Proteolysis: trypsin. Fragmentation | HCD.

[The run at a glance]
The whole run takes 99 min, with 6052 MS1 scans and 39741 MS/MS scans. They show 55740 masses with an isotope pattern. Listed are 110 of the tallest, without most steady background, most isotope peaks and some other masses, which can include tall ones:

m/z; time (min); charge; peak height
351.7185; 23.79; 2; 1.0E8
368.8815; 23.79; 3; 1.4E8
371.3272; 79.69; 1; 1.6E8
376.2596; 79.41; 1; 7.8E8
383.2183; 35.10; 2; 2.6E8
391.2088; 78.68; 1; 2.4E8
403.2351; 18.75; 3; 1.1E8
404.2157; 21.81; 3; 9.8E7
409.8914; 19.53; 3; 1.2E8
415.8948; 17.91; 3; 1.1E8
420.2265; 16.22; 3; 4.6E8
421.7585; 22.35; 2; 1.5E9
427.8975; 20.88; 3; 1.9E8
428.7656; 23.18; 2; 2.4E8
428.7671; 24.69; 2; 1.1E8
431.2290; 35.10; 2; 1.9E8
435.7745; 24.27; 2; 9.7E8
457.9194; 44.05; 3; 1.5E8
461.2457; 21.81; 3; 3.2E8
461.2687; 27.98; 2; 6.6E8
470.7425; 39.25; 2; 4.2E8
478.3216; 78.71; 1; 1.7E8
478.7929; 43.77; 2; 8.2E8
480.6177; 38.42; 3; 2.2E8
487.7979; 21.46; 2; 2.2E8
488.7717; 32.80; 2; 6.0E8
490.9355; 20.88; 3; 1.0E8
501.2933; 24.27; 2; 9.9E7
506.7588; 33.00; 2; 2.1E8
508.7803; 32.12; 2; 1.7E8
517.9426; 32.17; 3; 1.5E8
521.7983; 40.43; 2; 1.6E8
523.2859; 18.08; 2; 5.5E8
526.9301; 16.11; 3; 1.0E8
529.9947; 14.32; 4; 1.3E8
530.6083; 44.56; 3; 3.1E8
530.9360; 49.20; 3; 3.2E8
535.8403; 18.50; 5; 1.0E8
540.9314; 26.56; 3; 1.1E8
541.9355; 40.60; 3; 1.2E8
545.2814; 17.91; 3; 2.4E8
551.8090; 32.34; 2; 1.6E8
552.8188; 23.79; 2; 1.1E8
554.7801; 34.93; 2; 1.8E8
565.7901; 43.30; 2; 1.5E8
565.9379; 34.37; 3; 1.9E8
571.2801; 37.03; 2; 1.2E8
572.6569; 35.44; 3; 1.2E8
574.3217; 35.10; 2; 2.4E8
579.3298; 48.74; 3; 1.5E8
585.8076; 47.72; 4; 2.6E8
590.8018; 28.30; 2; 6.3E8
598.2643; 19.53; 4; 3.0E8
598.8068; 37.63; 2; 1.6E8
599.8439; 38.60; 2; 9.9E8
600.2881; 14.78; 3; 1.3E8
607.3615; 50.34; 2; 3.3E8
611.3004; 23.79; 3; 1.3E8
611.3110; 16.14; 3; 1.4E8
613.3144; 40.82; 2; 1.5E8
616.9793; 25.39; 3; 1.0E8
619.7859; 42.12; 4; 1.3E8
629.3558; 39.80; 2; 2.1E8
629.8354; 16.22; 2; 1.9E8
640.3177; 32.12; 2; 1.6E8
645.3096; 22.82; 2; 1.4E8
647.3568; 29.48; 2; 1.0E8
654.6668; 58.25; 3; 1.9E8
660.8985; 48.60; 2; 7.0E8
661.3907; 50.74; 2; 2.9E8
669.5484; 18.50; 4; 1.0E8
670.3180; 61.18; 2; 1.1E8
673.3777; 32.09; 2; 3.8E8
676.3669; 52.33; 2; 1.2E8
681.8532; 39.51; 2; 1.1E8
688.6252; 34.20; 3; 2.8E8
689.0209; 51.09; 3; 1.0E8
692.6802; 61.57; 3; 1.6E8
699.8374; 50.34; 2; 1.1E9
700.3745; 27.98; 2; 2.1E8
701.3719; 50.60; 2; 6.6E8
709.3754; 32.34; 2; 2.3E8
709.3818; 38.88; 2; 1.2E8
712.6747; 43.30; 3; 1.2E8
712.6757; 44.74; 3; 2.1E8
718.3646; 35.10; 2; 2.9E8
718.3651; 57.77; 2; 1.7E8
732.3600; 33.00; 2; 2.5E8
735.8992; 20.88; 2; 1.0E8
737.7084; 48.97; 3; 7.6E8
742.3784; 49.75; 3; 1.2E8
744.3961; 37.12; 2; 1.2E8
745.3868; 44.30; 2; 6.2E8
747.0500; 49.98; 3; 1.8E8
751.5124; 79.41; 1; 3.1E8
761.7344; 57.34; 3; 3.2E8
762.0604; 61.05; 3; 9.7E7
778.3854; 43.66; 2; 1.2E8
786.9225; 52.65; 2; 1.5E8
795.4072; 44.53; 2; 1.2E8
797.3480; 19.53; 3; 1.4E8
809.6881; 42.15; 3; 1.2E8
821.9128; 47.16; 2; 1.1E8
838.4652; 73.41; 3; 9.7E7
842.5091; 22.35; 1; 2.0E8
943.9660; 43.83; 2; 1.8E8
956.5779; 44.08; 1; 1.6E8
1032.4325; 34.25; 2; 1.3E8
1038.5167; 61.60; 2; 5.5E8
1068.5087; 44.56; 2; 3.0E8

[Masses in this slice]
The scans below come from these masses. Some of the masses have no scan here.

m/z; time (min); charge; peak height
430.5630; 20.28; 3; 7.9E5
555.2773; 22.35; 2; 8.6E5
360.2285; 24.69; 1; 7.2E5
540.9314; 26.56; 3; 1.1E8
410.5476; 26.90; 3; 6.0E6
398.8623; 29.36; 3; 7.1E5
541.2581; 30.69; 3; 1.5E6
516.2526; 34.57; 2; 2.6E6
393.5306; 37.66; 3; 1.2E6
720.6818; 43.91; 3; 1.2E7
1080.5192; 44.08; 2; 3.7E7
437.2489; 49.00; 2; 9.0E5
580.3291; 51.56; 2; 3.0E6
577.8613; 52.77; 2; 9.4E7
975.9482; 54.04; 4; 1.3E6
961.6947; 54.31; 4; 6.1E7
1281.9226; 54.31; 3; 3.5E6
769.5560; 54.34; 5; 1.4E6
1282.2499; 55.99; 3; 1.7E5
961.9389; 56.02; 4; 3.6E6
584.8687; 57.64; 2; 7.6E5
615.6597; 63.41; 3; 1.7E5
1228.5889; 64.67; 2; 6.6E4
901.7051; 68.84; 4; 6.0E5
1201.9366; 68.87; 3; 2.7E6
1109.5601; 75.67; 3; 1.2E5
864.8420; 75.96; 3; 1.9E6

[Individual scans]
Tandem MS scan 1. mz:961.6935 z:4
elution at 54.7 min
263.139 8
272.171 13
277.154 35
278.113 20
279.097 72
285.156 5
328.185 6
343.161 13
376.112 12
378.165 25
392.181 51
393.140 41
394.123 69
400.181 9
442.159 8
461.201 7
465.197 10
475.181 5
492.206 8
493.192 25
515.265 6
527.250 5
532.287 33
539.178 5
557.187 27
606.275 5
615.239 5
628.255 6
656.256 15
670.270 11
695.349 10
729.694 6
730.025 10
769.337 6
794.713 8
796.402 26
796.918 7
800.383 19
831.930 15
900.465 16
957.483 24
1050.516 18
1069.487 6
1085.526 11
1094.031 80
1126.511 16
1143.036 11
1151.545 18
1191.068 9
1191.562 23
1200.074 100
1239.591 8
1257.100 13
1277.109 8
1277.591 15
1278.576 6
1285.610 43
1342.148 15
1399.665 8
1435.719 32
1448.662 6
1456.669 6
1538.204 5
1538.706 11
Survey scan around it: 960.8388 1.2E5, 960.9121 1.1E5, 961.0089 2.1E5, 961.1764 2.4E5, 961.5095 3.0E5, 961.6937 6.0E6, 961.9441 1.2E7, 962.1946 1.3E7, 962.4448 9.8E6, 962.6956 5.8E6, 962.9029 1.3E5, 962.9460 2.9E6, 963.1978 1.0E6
Top candidate: IYDYDVYNDLGNPDSGENHARPVLGGSETYPYPR
Estimated confidence: confident
Labelled peaks: 1200.074 [y(22)^2], 1094.031 [y(20)^2], 279.097 [YD internal], 394.123 [DYD internal], 392.181 [b(3)], 1285.610 [y(24)^2], 393.140 [YND internal], 277.154 [b(2)], 532.287 [y(4)], 1435.719 [y(13)], 557.187 [YDYD internal], 796.402 [y(6)], 493.192 [DYDV internal], 378.165 [YDV internal], 957.483 [y(17)^2], 1191.562 [y(22)-NH3^2], 278.113 [YN internal], 800.383 [y(22)^3], 1151.545 [y(21)^2], 1050.516 [y(19)^2], 900.465 [y(16)^2], 1126.511 [y(10)], 831.930 [y(15)^2], 1342.148 [y(25)^2], 1257.100 [y(23)^2], 343.161 [NDL internal], 272.171 [y(2)], 670.270 [b(5)], 1085.526 [y(20)-NH3^2], 1538.706 [y(28)^2 iso1], 1143.036 [y(21)-NH3^2], 695.349 [y(5)], 730.025 [y(20)^3 iso1], 1191.068 [y(22)-H2O^2], 400.181 [NDLG internal], 263.139 [VY internal], 1239.591 [y(11)], 1277.109 [y(24)-NH3^2], 442.159 [YDY internal], 1399.665 [y(26)^2], 492.206 [DVYN internal], 1456.669 [y(27)^2], 1069.487 [y(9)], 515.265 [y(4)-NH3], 769.337 [b(6)], 729.694 [y(20)^3], 1538.204 [y(28)^2], 285.156 [LGN internal]

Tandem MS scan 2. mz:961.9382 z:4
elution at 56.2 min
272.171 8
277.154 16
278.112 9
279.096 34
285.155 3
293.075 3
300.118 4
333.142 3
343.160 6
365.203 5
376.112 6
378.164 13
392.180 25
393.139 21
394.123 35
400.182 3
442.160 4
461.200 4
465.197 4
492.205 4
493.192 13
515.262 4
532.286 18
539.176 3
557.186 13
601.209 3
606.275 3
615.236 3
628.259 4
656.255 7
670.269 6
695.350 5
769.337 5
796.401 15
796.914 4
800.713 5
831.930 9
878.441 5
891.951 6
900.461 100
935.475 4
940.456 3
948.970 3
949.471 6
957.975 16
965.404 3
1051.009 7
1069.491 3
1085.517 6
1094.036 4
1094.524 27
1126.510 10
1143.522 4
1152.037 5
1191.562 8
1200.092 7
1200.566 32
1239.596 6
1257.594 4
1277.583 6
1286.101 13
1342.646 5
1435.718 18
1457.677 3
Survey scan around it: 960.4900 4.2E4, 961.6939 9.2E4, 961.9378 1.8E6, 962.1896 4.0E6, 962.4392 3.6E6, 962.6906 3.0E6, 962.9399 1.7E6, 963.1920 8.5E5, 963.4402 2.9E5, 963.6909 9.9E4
Compared with scan 1, this peptide measures about 0.98 Da heavier. Recurring here: scan 1's y(5), y(6), y(9), y(10), y(11), y(13), y(15)^2 and y(16)^2. Shifted by that mass, divided by the ion's charge: scan 1's y(17)^2 to 957.975, y(19)^2 to 1051.009, y(20)^2 to 1094.524, y(21)^2 to 1152.037, y(22)^2 to 1200.566.
Top candidate: IYDYDVYNDLGNPDSGEN[+0.9840]HARPVLGGSETYPYPR
Estimated confidence: confident
Labelled peaks: 900.461 [y(16)^2], 394.123 [DYD internal], 279.096 [YD internal], 1200.566 [y(22)^2], 1094.524 [y(20)^2], 392.180 [b(3)], 393.139 [YND internal], 532.286 [y(4)], 1435.718 [y(13)], 277.154 [b(2)], 957.975 [y(17)^2], 796.401 [y(6)], 493.192 [DYDV internal], 557.186 [YDYD internal], 1286.101 [y(24)^2], 378.164 [YDV internal], 1126.510 [y(10)], 831.930 [y(15)^2], 278.112 [YN internal], 1191.562 [y(22)-H2O^2], 272.171 [y(2)], 1051.009 [y(19)^2], 670.269 [b(5)], 1277.583 [y(24)-NH3^2], 1239.596 [y(11)], 343.160 [NDL internal], 949.471 [y(17)-NH3^2], 1085.517 [y(20)-H2O^2], 891.951 [y(16)-NH3^2], 695.350 [y(5)], 1152.037 [y(21)^2], 365.203 [HAR internal], 1342.646 [y(25)^2], 769.337 [b(6)], 800.713 [y(22)^3], 442.160 [YDY internal], 492.205 [DVYN internal], 300.118 [PDS internal], 1143.522 [y(21)-NH3^2], 1257.594 [y(23)^2], 515.262 [y(4)-NH3], 400.182 [NDLG internal], 948.970 [y(17)-H2O^2], 601.209 [PDSGEN[+0.9840] internal], 285.155 [LGN internal], 1069.491 [y(9)]

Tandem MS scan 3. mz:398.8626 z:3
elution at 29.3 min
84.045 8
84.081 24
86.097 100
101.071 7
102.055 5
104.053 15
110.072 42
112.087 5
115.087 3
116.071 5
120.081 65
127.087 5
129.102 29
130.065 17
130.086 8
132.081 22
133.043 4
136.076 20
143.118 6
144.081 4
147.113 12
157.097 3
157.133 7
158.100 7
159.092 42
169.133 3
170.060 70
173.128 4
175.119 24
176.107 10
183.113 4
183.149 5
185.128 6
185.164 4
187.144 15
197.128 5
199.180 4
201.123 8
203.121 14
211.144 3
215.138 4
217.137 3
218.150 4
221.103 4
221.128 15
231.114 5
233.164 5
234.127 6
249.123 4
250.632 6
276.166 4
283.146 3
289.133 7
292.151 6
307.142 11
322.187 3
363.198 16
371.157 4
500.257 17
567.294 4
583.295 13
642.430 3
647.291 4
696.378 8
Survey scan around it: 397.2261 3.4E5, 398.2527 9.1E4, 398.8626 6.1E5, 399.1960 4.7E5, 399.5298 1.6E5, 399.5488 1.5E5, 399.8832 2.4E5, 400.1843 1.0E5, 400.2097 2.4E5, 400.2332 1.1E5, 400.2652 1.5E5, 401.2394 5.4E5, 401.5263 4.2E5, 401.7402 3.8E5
Top candidate: WFTLM[+15.9949]HSTR
Estimated confidence: likely
Labelled peaks: 86.097 [imm. L/I], 120.081 [imm. F], 159.092 [imm. W], 110.072 [imm. H], 175.119 [y(1)], 500.257 [y(4)], 363.198 [y(3)], 187.144 [TL-CO internal], 104.053 [imm. M], 221.128 [FT-CO internal], 583.295 [y(5)-CH4SO], 696.378 [y(6)-CH4SO], 250.632 [y(4)^2], 231.114 [FT-H2O internal], 112.087 [imm. R-NH3], 197.128 [TL-H2O internal], 276.166 [y(2)], 249.123 [FT internal], 647.291 [y(5)], 215.138 [TL internal]

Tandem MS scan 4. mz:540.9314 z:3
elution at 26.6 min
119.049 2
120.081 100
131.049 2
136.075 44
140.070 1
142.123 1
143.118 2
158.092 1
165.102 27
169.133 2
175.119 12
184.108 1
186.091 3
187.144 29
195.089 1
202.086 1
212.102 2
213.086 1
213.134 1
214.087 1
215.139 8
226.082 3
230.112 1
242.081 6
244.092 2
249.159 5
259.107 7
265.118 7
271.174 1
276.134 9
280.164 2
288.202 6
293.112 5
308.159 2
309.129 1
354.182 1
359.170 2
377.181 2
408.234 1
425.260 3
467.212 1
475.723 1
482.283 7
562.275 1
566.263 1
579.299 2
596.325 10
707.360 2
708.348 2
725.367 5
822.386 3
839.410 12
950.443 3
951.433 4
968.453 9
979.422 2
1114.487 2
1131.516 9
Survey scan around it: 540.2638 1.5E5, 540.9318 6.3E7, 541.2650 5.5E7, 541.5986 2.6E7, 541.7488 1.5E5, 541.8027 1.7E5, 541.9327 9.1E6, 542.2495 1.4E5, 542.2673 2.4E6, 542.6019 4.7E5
Top candidate: FQTLYENENGHIR
Estimated confidence: confident
Labelled peaks: 120.081 [imm. F], 136.075 [imm. Y], 187.144 [TL-CO internal], 839.410 [y(7)], 175.119 [y(1)], 596.325 [y(5)], 1131.516 [y(9)], 276.134 [b(2)], 968.453 [y(8)], 215.139 [TL internal], 482.283 [y(4)], 259.107 [b(2)-NH3], 265.118 [YE-CO internal], 288.202 [y(2)], 725.367 [y(6)], 293.112 [YE internal], 951.433 [y(8)-NH3], 822.386 [y(7)-NH3], 425.260 [y(3)], 950.443 [y(8)-H2O], 226.082 [EN-H2O internal], 359.170 [b(3)-H2O], 212.102 [QT-H2O internal], 579.299 [y(5)-NH3], 1114.487 [y(9)-NH3], 377.181 [b(3)], 707.360 [y(6)-H2O], 244.092 [EN internal], 708.348 [y(6)-NH3], 195.089 [GH internal], 309.129 [NGH internal], 408.234 [y(3)-NH3], 213.134 [y(3)^2], 475.723 [y(8)-H2O^2], 230.112 [QT internal], 354.182 [y(6)-H2O^2], 158.092 [y(1)-NH3], 271.174 [y(2)-NH3], 566.263 [y(9)^2]

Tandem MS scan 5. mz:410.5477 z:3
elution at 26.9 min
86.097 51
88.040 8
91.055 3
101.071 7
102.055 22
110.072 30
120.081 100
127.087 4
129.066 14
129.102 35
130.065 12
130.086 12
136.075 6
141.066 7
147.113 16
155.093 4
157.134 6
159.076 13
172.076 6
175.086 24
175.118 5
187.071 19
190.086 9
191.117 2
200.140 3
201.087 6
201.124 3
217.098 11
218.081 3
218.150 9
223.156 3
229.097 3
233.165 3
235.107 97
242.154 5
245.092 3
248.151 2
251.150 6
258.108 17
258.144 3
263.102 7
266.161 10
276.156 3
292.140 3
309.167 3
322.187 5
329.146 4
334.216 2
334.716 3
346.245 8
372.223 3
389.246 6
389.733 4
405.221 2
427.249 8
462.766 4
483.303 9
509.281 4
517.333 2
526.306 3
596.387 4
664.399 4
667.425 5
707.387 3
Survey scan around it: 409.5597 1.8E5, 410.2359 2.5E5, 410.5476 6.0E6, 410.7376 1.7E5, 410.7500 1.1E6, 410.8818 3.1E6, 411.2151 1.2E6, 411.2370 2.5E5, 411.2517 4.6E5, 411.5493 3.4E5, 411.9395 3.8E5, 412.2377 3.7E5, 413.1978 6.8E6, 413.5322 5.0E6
Top candidate: unassigned

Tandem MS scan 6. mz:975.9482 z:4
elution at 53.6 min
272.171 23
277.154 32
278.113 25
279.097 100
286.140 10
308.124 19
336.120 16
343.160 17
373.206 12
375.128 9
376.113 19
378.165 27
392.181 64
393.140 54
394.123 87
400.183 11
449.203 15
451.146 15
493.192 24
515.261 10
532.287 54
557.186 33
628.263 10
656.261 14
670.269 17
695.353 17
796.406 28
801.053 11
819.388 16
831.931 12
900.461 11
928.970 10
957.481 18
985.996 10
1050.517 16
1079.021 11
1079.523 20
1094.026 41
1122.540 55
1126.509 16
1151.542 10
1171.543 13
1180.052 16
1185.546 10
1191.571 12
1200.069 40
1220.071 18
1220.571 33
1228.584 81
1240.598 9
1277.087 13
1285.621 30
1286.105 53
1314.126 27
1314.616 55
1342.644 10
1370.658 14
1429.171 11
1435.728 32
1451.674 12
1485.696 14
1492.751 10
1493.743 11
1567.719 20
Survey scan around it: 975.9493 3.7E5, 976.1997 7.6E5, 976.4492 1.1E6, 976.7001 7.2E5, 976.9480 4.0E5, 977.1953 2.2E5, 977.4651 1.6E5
Top candidate: IYDYDVYNDLGNPDSGENH[+57.0215]ARPVLGGSETYPYPR
Estimated confidence: possible
Other contenders: IYDYDVYNDLGNPDSGE[+57.0215]NHARPVLGGSETYPYPR (unlikely)
Too few site-determining ions to place the modification firmly.
Labelled peaks under the best match: 279.097 [YD internal], 394.123 [DYD internal], 1228.584 [y(22)^2], 392.181 [b(3)], 1122.540 [y(20)^2], 393.140 [YND internal], 532.287 [y(4)], 557.186 [YDYD internal], 1220.571 [y(22)-NH3^2 iso1], 1435.728 [y(13)], 277.154 [b(2)], 1285.621 [y(23)^2], 796.406 [y(6)], 378.165 [YDV internal], 1314.126 [y(24)^2], 278.113 [YN internal], 493.192 [DYDV internal], 272.171 [y(2)], 1079.523 [y(19)^2 iso1], 1220.071 [y(22)-NH3^2], 670.269 [b(5)], 343.160 [NDL internal], 695.353 [y(5)], 1126.509 [y(10)], 819.388 [y(22)^3], 1180.052 [y(21)^2], 1050.517 [y(18)^2], 1370.658 [y(25)^2], 1277.087 [y(23)-NH3^2], 1171.543 [y(21)-NH3^2], 831.931 [y(15)^2], 400.183 [NDLG internal], 1079.021 [y(19)^2], 515.261 [y(4)-NH3], 985.996 [y(17)^2], 928.970 [y(16)^2], 286.140 [DLG internal]

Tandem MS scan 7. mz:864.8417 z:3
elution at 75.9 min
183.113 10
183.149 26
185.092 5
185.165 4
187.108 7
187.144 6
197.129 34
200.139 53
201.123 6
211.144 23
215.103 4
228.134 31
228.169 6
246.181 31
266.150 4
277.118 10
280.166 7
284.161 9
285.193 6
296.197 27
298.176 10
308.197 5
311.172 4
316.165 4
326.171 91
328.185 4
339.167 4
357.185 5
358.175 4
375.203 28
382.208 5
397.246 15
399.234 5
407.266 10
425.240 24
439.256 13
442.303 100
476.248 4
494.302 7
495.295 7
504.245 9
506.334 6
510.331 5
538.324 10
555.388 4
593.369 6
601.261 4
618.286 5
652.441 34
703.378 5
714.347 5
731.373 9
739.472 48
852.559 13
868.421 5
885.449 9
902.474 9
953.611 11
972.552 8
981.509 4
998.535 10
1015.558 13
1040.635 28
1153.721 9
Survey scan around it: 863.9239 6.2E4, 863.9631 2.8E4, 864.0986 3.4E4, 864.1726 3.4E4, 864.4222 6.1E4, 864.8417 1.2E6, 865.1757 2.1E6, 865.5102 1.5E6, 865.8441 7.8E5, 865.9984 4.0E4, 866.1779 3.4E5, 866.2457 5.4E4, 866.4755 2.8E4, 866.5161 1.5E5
Top candidate: unknown

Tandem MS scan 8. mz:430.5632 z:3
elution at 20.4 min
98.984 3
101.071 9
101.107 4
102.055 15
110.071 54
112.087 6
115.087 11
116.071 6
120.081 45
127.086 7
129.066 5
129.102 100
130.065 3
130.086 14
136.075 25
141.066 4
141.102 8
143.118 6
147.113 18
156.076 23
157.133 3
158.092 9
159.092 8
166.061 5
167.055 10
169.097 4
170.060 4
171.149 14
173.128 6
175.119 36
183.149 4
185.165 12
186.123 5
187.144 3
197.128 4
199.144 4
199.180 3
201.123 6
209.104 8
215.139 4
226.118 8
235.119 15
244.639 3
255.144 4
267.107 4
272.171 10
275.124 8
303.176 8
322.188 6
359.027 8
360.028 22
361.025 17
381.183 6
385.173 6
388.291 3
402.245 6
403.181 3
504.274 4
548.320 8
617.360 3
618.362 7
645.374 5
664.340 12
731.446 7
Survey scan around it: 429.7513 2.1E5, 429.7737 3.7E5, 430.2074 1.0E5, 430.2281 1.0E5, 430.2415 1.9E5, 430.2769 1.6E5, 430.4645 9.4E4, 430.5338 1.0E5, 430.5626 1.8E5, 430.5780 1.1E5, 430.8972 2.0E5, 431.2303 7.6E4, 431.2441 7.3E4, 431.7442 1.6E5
Top candidate: HHQLEPPIYR
Estimated confidence: probable
Labelled peaks: 110.071 [imm. H], 175.119 [y(1)], 136.075 [imm. Y], 102.055 [imm. E], 158.092 [y(1)-NH3], 101.071 [imm. Q], 275.124 [b(2)], 548.320 [y(4)], 385.173 [b(3)-H2O], 112.087 [imm. R-NH3], 645.374 [y(5)], 403.181 [b(3)]

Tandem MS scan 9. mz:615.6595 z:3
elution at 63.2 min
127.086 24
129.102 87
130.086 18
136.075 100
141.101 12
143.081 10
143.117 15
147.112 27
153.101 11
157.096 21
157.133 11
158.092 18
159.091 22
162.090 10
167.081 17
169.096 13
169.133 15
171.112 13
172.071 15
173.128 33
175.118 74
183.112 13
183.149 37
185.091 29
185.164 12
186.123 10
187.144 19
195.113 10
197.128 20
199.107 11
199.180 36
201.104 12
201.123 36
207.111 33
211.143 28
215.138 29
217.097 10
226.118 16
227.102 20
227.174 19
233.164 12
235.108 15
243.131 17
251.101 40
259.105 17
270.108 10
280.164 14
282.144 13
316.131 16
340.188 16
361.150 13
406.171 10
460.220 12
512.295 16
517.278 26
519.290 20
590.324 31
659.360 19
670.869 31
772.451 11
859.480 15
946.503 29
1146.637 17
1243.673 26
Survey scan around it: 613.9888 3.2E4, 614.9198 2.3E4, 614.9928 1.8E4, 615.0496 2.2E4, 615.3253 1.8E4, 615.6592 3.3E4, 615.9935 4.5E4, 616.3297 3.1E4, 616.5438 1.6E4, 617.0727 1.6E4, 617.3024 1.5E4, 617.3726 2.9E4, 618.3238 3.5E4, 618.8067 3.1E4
Top candidate: FSGNVPPSISSLFSHLR
Estimated confidence: confident
Labelled peaks: 175.118 [y(1)], 207.111 [a(2)], 670.869 [y(12)^2], 946.503 [y(8)], 1243.673 [y(11)], 659.360 [y(5)], 158.092 [y(1)-NH3], 1146.637 [y(10)], 259.105 [SGN internal], 512.295 [y(4)], 859.480 [y(7)], 235.108 [b(2)], 282.144 [PPS internal], 772.451 [y(6)], 217.097 [b(2)-H2O], 406.171 [b(4)]

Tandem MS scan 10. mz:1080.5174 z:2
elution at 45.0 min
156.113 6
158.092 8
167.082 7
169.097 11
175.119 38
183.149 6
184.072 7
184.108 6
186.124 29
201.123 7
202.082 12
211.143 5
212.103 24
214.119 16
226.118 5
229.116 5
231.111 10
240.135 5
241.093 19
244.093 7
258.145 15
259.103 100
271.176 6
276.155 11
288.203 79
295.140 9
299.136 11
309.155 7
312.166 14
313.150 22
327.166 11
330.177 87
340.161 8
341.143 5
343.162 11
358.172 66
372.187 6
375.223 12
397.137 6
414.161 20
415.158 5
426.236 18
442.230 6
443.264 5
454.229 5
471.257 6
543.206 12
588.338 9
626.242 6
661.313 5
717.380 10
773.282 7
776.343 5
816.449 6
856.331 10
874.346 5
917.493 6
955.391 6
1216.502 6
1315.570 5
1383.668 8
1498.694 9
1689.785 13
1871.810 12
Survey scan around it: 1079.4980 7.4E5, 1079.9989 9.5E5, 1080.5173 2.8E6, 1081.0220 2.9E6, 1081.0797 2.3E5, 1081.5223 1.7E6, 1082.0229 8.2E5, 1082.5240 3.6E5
Top candidate: GSNVIPNSDETETVENVVEK
Estimated confidence: probable
Labelled peaks: 259.103 [b(3)], 330.177 [a(4)], 358.172 [b(4)], 414.161 [PNSD internal], 241.093 [b(3)-H2O], 258.145 [y(2)-H2O], 1689.785 [y(15)], 375.223 [y(3)], 543.206 [PNSDE internal], 299.136 [PNS internal], 276.155 [y(2)], 343.162 [VEN internal], 717.380 [y(6)], 231.111 [a(3)], 588.338 [y(5)], 340.161 [b(4)-H2O], 442.230 [VENV internal], 917.493 [y(8)], 471.257 [b(5)], 816.449 [y(7)], 341.143 [b(4)-NH3], 454.229 [b(5)-NH3], 443.264 [a(5)]

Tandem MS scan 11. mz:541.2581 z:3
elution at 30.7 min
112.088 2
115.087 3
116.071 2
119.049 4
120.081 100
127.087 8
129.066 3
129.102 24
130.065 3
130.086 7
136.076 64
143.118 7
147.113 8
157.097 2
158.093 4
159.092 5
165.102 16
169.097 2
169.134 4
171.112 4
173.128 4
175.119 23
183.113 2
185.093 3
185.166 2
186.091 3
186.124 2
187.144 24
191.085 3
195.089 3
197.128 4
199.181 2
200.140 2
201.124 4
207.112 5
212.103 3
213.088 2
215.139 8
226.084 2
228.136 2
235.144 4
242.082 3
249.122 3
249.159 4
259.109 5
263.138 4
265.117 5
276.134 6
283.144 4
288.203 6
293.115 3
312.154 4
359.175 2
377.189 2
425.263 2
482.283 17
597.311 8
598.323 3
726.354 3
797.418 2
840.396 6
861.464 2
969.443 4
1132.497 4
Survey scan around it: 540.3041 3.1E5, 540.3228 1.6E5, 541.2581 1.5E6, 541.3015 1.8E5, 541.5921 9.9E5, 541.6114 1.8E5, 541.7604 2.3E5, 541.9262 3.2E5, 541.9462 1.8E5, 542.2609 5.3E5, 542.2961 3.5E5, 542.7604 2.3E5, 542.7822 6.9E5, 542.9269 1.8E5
Against scan 4, the neutral mass is about 0.98 Da heavier. Shared peaks include that scan's b(2), y(1), y(2), y(3) and y(4). Moved by the same mass: scan 4's y(5) to 597.311, y(6) to 726.354, y(7) to 840.396, y(8) to 969.443, y(9) to 1132.497.
Top candidate: FQTLYENEN[+0.9840]GHIR
Estimated confidence: confident
Labelled peaks: 120.081 [imm. F], 136.076 [imm. Y], 187.144 [TL-CO internal], 175.119 [y(1)], 482.283 [y(4)], 215.139 [TL internal], 597.311 [y(5)], 288.203 [y(2)], 276.134 [b(2)], 840.396 [y(7)], 259.109 [b(2)-NH3], 265.117 [YE-CO internal], 969.443 [y(8)], 1132.497 [y(9)], 197.128 [TL-H2O internal], 158.093 [y(1)-NH3], 726.354 [y(6)], 195.089 [GH internal], 293.115 [YE internal], 359.175 [b(3)-H2O], 425.263 [y(3)], 112.088 [imm. R-NH3]

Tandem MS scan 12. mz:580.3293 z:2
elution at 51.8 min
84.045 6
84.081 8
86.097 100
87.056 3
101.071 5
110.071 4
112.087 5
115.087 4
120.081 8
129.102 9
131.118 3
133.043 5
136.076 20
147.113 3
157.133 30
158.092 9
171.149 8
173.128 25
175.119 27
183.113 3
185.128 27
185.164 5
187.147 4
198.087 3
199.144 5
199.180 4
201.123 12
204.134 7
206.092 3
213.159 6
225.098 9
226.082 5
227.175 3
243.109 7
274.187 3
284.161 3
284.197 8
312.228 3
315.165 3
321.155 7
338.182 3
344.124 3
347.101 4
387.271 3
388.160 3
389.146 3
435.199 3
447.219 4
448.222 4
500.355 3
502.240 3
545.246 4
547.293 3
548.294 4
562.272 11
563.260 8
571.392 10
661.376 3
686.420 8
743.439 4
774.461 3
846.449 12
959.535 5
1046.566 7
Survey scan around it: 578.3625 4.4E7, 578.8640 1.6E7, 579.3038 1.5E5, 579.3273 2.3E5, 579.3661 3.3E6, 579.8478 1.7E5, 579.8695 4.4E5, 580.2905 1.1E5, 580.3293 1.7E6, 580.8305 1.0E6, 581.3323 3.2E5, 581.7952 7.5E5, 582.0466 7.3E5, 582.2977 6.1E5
Top candidate: ISLC[+57.0215]DALIVR
Estimated confidence: confident
Labelled peaks: 86.097 [imm. L/I], 157.133 [AL-CO internal], 175.119 [y(1)], 185.128 [AL internal], 173.128 [a(2)], 846.449 [y(7)], 201.123 [b(2)], 571.392 [y(5)], 158.092 [y(1)-NH3], 686.420 [y(6)], 1046.566 [y(9)], 213.159 [IV internal], 112.087 [imm. R-NH3], 959.535 [y(8)], 185.164 [IV-CO internal], 133.043 [imm. C(cam)], 199.180 [LI-CO internal], 347.101 [C[+57.0215]DA internal], 227.175 [LI internal], 274.187 [y(2)], 389.146 [LC[+57.0215]D internal], 387.271 [y(3)], 183.113 [b(2)-H2O], 500.355 [y(4)]

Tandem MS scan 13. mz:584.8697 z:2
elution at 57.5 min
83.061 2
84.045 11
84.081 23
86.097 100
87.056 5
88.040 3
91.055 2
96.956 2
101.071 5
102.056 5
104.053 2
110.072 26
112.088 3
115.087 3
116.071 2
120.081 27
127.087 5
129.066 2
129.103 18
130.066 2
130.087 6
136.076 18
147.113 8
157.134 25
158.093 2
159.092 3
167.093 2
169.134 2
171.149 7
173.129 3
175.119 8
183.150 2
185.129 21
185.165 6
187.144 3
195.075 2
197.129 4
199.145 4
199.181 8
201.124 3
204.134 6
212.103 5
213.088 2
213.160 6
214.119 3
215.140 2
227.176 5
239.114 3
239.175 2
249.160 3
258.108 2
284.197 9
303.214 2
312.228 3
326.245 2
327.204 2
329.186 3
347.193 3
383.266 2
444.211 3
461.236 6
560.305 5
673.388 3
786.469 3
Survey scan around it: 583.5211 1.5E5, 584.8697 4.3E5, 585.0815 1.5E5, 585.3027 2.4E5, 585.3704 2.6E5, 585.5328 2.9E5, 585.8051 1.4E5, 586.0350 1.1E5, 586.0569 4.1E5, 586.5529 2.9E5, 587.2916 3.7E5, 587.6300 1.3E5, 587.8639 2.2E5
Top candidate: AIVVLLVNE[+14.0157]GK
Estimated confidence: probable
Labelled peaks: 86.097 [imm. L/I], 157.134 [a(2)], 84.081 [imm. K-NH3], 185.129 [b(2)], 129.103 [y(1)-H2O], 284.197 [b(3)], 199.181 [LL-CO internal], 147.113 [y(1)], 171.149 [VV-CO internal], 213.160 [IV internal], 185.165 [IV-CO internal], 461.236 [y(4)], 130.087 [y(1)-NH3], 204.134 [y(2)], 87.056 [imm. N], 560.305 [y(5)], 227.176 [LL internal], 199.145 [VV internal], 312.228 [IVV internal], 347.193 [y(3)], 673.388 [y(6)], 329.186 [y(3)-H2O], 786.469 [y(7)], 214.119 [VN internal], 444.211 [y(4)-NH3], 258.108 [NE[+14.0157] internal], 383.266 [b(4)], 327.204 [LVN internal], 326.245 [VLL internal]

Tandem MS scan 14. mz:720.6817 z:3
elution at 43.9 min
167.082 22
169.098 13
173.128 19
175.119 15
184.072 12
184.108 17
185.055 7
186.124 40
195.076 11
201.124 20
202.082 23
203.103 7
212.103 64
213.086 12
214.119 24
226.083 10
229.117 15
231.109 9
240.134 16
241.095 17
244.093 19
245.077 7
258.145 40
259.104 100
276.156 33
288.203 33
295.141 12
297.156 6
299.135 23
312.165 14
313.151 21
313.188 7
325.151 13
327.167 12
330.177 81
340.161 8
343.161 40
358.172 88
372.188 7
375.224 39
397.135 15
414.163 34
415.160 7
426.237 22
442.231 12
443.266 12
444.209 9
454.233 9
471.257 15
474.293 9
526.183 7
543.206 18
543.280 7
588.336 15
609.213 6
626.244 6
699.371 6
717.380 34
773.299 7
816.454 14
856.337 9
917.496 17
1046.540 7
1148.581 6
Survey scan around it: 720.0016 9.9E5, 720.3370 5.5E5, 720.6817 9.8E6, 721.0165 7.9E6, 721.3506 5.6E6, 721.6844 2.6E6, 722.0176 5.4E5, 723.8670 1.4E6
Same neutral mass as scan 10, at another charge. Recurring here: that scan's b(4), b(5), y(2), y(3), y(5), y(6), y(7) and y(8).
Top candidate: GSNVIPNSDETETVENVVEK
Estimated confidence: confident
Labelled peaks: 259.104 [b(3)], 358.172 [b(4)], 330.177 [a(4)], 343.161 [VEN internal], 258.145 [y(2)-H2O], 375.224 [y(3)], 414.163 [PNSD internal], 717.380 [y(6)], 276.156 [y(2)], 299.135 [PNS internal], 543.206 [PNSDE internal], 917.496 [y(8)], 241.095 [b(3)-H2O], 588.336 [y(5)], 471.257 [b(5)], 816.454 [y(7)], 325.151 [VEN-H2O internal], 443.266 [a(5)], 442.231 [VENV internal], 474.293 [y(4)], 454.233 [b(5)-NH3], 444.209 [TVEN internal], 231.109 [a(3)], 340.161 [b(4)-H2O], 1046.540 [y(9)], 313.188 [NVV internal], 699.371 [y(6)-H2O]

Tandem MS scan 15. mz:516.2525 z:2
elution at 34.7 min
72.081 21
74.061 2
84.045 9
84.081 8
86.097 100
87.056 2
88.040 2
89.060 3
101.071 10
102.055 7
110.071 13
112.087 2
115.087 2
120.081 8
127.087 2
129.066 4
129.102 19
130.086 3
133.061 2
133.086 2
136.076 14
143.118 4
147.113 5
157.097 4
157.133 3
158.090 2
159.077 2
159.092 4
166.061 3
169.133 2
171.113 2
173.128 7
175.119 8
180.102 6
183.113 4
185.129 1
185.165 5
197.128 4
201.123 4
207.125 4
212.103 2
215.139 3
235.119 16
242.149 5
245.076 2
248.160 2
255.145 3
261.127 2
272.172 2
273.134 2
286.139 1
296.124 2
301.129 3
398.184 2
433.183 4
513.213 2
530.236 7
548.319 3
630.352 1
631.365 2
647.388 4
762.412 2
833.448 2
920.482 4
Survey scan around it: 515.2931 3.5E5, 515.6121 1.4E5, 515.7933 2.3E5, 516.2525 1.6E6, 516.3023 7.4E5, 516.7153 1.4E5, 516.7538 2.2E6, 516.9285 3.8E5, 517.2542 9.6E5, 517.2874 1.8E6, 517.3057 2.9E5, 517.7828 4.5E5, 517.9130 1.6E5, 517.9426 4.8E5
Top candidate: unknown

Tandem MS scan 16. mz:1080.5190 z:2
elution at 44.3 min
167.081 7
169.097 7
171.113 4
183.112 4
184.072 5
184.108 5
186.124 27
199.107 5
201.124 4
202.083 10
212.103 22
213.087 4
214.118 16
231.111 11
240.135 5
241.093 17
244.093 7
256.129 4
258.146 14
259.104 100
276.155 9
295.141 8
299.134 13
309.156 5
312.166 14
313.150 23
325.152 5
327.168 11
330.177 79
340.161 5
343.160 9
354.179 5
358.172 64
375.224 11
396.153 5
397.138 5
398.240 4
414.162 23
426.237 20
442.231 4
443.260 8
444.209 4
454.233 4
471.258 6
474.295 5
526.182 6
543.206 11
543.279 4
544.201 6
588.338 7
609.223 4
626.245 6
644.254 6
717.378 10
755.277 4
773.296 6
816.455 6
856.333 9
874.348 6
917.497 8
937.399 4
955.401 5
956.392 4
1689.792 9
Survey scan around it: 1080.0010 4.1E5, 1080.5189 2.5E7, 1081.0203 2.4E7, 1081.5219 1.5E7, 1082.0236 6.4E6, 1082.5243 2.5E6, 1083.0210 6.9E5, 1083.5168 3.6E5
The same neutral mass as scan 14, at another charge and at about the same time. The peaks in common include scan 14's b(5), y(2), y(3), y(4), y(5), y(6), y(7) and y(8).
Top candidate: GSNVIPNSDETETVENVVEK
Estimated confidence: confident
Labelled peaks: 259.104 [b(3)], 330.177 [a(4)], 358.172 [b(4)], 414.162 [PNSD internal], 241.093 [b(3)-H2O], 258.146 [y(2)-H2O], 299.134 [PNS internal], 375.224 [y(3)], 231.111 [a(3)], 543.206 [PNSDE internal], 717.378 [y(6)], 343.160 [VEN internal], 1689.792 [y(15)], 276.155 [y(2)], 443.260 [a(5)], 917.497 [y(8)], 588.338 [y(5)], 471.258 [b(5)], 816.455 [y(7)], 644.254 [PNSDET internal], 474.295 [y(4)], 340.161 [b(4)-H2O], 325.152 [VEN-H2O internal], 444.209 [TVEN internal], 454.233 [b(5)-NH3], 442.231 [VENV internal]

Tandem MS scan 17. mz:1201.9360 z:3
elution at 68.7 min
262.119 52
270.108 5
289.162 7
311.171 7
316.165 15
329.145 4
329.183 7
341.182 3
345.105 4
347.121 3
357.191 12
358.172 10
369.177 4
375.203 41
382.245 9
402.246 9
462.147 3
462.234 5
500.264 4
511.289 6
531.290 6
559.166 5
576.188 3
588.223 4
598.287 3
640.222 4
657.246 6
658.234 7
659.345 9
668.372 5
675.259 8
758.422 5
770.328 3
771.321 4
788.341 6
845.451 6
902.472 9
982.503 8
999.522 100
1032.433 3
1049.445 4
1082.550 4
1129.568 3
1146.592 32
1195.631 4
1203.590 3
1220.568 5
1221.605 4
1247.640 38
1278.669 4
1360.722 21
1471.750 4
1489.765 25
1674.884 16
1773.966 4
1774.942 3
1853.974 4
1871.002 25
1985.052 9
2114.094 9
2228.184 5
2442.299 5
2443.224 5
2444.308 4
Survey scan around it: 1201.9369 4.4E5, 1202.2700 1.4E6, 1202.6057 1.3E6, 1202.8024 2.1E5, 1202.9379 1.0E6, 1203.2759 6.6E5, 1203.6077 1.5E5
Top candidate: NFLSGSDDNVISQIENPVK[+57.0215]ELTFPGSVQEINR
Estimated confidence: probable
Labelled peaks: 999.522 [y(9)], 262.119 [b(2)], 375.203 [b(3)], 1247.640 [y(11)], 1146.592 [y(10)], 1489.765 [y(13)], 1871.002 [y(16)], 1360.722 [y(12)], 1674.884 [y(14)], 357.191 [b(3)-H2O], 358.172 [b(3)-NH3], 902.472 [y(8)], 2114.094 [y(18)], 402.246 [y(3)], 1985.052 [y(17)], 382.245 [PVK[+57.0215] internal], 659.345 [y(5)], 982.503 [y(9)-NH3], 329.183 [ISQ internal], 289.162 [y(2)], 311.171 [NPV internal], 511.289 [PVK[+57.0215]E internal], 531.290 [y(4)], 845.451 [y(7)], 758.422 [y(6)], 462.234 [b(4)], 500.264 [y(9)^2], 329.145 [DNV internal], 1773.966 [y(15)], 1471.750 [y(13)-H2O], 1853.974 [y(16)-NH3], 345.105 [DDN internal], 1049.445 [b(10)], 598.287 [PGSVQE internal], 1032.433 [b(10)-NH3], 341.182 [PGSV internal], 347.121 [SGSD internal], 1129.568 [y(10)-NH3]

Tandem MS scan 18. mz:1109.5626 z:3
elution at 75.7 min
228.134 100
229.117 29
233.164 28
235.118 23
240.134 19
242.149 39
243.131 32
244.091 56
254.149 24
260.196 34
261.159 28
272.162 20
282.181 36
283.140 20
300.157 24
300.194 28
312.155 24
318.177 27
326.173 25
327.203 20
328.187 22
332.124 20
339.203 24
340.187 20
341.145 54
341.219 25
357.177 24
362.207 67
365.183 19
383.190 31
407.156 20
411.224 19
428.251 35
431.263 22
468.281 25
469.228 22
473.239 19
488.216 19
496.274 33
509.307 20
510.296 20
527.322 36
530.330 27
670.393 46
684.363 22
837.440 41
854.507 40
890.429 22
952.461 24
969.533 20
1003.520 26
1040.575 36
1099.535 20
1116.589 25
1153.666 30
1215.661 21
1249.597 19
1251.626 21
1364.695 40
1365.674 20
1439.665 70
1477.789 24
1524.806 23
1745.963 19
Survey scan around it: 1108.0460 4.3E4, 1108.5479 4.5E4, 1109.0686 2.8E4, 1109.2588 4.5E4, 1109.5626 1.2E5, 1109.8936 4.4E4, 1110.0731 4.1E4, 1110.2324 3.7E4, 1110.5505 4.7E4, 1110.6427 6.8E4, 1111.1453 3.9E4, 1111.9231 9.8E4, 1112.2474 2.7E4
Top candidate: SIVQVLKPELESLFDSTPNEFDSFEDVLK with an M+1 precursor
Estimated confidence: probable
Labelled peaks: 1439.665 [y(12)], 341.145 [PNE internal], 837.440 [y(7)], 527.322 [b(5)], 282.181 [b(3)-H2O], 428.251 [b(4)], 260.196 [y(2)], 300.194 [b(3)], 341.219 [IVQ internal], 468.281 [LKPE internal], 952.461 [y(8)], 469.228 [PELE internal], 328.187 [DVL internal], 327.203 [VQV internal], 1099.535 [y(9)], 509.307 [b(5)-H2O], 510.296 [b(5)-NH3], 340.187 [PEL internal], 411.224 [b(4)-NH3], 488.216 [PNEF internal]

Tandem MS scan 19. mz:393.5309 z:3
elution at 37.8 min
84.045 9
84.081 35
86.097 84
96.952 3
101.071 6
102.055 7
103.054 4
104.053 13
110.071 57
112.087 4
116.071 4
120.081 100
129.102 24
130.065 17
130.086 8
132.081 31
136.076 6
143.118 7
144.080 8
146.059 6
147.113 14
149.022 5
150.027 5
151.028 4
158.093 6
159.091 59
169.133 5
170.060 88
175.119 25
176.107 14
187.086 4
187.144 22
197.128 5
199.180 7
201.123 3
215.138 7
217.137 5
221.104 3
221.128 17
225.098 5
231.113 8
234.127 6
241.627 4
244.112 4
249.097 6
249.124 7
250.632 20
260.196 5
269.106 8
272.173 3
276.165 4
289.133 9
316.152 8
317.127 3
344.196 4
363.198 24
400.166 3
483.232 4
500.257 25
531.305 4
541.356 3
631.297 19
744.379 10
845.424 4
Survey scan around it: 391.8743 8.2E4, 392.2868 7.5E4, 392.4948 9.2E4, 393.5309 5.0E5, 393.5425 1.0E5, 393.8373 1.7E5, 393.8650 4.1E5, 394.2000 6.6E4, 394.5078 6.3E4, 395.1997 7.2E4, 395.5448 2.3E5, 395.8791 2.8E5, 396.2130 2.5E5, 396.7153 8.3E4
Top candidate: WFTLMHSTR
Estimated confidence: confident
Labelled peaks: 120.081 [imm. F], 86.097 [imm. L/I], 159.091 [imm. W], 110.071 [imm. H], 175.119 [y(1)], 500.257 [y(4)], 363.198 [y(3)], 187.144 [TL-CO internal], 250.632 [y(4)^2], 631.297 [y(5)], 221.128 [FT-CO internal], 104.053 [imm. M], 744.379 [y(6)], 316.152 [y(5)^2], 231.113 [FT-H2O internal], 269.106 [MH internal], 249.124 [FT internal], 215.138 [TL internal], 158.093 [y(1)-NH3], 225.098 [HS internal], 197.128 [TL-H2O internal], 845.424 [y(7)], 112.087 [imm. R-NH3], 276.165 [y(2)], 241.627 [y(4)-H2O^2], 483.232 [y(4)-NH3]

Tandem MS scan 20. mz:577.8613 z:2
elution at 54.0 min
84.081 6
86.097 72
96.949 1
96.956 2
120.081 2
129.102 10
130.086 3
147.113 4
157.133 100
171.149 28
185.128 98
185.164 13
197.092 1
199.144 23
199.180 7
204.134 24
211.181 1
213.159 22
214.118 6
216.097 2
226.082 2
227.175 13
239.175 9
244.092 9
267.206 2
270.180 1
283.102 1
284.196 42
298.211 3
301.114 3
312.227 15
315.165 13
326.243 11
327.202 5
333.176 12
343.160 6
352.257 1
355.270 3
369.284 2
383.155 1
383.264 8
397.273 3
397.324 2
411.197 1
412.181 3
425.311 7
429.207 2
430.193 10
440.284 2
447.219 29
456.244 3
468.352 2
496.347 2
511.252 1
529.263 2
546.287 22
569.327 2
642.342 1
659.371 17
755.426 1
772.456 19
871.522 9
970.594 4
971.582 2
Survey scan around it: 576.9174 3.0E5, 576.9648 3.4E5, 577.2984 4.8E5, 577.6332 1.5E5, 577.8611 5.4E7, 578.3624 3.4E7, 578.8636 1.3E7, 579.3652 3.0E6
Against scan 13, the neutral mass is about 14.02 Da lighter. Recurring here: that scan's b(2), b(3), b(4), y(1) and y(2). Moved by the same mass: that scan's y(3) to 333.176, y(4) to 447.219, y(5) to 546.287, y(6) to 659.371, y(7) to 772.456.
Top candidate: AIVVLLVNEGK
Estimated confidence: confident
Labelled peaks: 157.133 [a(2)], 185.128 [b(2)], 86.097 [imm. L/I], 284.196 [b(3)], 447.219 [y(4)], 171.149 [VV-CO internal], 204.134 [y(2)], 199.144 [VV internal], 546.287 [y(5)], 213.159 [IV internal], 772.456 [y(7)], 659.371 [y(6)], 312.227 [IVV internal], 185.164 [IV-CO internal], 227.175 [LL internal], 315.165 [y(3)-H2O], 333.176 [y(3)], 326.243 [VLL internal], 430.193 [y(4)-NH3], 129.102 [y(1)-H2O], 244.092 [NE internal], 871.522 [y(8)], 383.264 [b(4)], 199.180 [LL-CO internal], 425.311 [IVVL internal], 84.081 [imm. K-NH3], 214.118 [VN internal], 343.160 [VNE internal], 327.202 [LVN internal], 970.594 [y(9)], 147.113 [y(1)], 355.270 [a(4)], 456.244 [LVNE internal], 301.114 [NEG internal], 130.086 [y(1)-NH3], 529.263 [y(5)-NH3], 226.082 [NE-H2O internal], 216.097 [NE-CO internal], 429.207 [y(4)-H2O], 440.284 [LLVN internal], 496.347 [b(5)], 468.352 [a(5)], 642.342 [y(6)-NH3], 755.426 [y(7)-NH3], 283.102 [NEG-H2O internal]

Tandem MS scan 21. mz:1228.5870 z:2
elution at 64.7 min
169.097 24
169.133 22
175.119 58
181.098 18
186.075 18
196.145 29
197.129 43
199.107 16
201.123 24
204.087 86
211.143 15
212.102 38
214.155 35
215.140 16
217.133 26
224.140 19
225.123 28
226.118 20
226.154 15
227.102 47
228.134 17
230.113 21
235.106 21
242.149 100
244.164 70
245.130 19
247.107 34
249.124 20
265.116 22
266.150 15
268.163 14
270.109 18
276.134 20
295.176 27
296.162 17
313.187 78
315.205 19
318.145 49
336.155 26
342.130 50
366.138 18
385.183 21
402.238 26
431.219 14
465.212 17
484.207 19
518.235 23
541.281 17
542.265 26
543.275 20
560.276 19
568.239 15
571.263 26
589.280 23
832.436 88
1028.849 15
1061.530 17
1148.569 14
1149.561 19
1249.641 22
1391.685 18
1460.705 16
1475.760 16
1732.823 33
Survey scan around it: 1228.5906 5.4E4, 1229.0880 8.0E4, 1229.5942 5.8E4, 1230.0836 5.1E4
Top candidate: QLAYTFPEDAATSTGAPFWSAPK
Estimated confidence: confident
Labelled peaks: 242.149 [b(2)], 832.436 [y(7)], 313.187 [b(3)], 244.164 [y(2)], 342.130 [PED internal], 318.145 [AYT-H2O internal], 212.102 [TGA-H2O internal], 214.155 [a(2)], 1732.823 [y(17)], 225.123 [b(2)-NH3], 295.176 [b(3)-H2O], 336.155 [AYT internal], 402.238 [y(4)], 518.235 [PFWS internal], 589.280 [PFWSA internal], 1249.641 [y(12)], 230.113 [TGA internal], 226.118 [GAP internal], 560.276 [b(5)-NH3], 315.205 [y(3)], 224.140 [b(2)-H2O], 1391.685 [y(14)], 1061.530 [y(10)], 296.162 [b(3)-NH3], 226.154 [y(2)-H2O], 1148.569 [y(11)]

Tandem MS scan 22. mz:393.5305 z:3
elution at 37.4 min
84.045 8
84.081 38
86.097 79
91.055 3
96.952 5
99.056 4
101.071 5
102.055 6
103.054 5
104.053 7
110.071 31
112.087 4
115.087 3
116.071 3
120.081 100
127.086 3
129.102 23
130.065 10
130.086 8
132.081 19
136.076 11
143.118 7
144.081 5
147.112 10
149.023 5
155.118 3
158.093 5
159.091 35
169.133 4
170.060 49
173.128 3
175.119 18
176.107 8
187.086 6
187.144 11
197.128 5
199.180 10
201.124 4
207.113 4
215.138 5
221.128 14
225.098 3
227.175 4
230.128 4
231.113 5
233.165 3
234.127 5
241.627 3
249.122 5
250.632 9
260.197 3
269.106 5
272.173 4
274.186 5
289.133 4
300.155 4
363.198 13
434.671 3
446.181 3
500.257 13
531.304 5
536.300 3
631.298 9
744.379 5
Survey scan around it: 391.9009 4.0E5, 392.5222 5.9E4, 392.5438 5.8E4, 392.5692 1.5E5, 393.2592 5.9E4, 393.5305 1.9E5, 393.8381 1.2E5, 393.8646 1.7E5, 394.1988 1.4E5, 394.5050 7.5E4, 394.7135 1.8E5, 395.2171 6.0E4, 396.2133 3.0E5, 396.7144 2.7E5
The same precursor as scan 19 and at about the same time. Shared peaks include scan 19's y(1), y(3), y(4), y(4)^2, y(5) and y(6).
Top candidate: WFTLMHSTR
Estimated confidence: probable
Labelled peaks: 120.081 [imm. F], 86.097 [imm. L/I], 159.091 [imm. W], 110.071 [imm. H], 175.119 [y(1)], 221.128 [FT-CO internal], 500.257 [y(4)], 363.198 [y(3)], 187.144 [TL-CO internal], 631.298 [y(5)], 250.632 [y(4)^2], 104.053 [imm. M], 215.138 [TL internal], 744.379 [y(6)], 249.122 [FT internal], 158.093 [y(1)-NH3], 197.128 [TL-H2O internal], 231.113 [FT-H2O internal], 269.106 [MH internal], 112.087 [imm. R-NH3], 241.627 [y(4)-H2O^2], 225.098 [HS internal]

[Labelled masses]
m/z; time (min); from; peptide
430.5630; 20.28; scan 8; HHQLEPPIYR
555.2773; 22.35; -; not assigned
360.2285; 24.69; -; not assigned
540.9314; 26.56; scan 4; FQTLYENENGHIR
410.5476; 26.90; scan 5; not assigned
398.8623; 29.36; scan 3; WFTLM[+15.9949]HSTR (uncertain)
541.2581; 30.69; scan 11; FQTLYENEN[+0.9840]GHIR
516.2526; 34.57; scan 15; not assigned
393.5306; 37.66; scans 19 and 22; WFTLMHSTR
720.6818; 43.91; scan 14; GSNVIPNSDETETVENVVEK
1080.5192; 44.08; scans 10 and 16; GSNVIPNSDETETVENVVEK
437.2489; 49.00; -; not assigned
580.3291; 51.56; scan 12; ISLC[+57.0215]DALIVR
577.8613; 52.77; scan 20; AIVVLLVNEGK
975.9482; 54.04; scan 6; IYDYDVYNDLGNPDSGENH[+57.0215]ARPVLGGSETYPYPR (only a guess)
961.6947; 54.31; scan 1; IYDYDVYNDLGNPDSGENHARPVLGGSETYPYPR
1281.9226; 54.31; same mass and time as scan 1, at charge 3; IYDYDVYNDLGNPDSGENHARPVLGGSETYPYPR
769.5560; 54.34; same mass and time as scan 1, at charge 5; IYDYDVYNDLGNPDSGENHARPVLGGSETYPYPR
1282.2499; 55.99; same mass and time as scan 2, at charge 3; IYDYDVYNDLGNPDSGEN[+0.9840]HARPVLGGSETYPYPR
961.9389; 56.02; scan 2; IYDYDVYNDLGNPDSGEN[+0.9840]HARPVLGGSETYPYPR
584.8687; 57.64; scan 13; AIVVLLVNE[+14.0157]GK
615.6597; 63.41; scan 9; FSGNVPPSISSLFSHLR
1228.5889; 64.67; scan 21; QLAYTFPEDAATSTGAPFWSAPK
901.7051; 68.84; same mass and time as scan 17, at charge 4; NFLSGSDDNVISQIENPVK[+57.0215]ELTFPGSVQEINR
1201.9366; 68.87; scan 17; NFLSGSDDNVISQIENPVK[+57.0215]ELTFPGSVQEINR
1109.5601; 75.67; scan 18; SIVQVLKPELESLFDSTPNEFDSFEDVLK with an M+1 precursor
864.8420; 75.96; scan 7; not assigned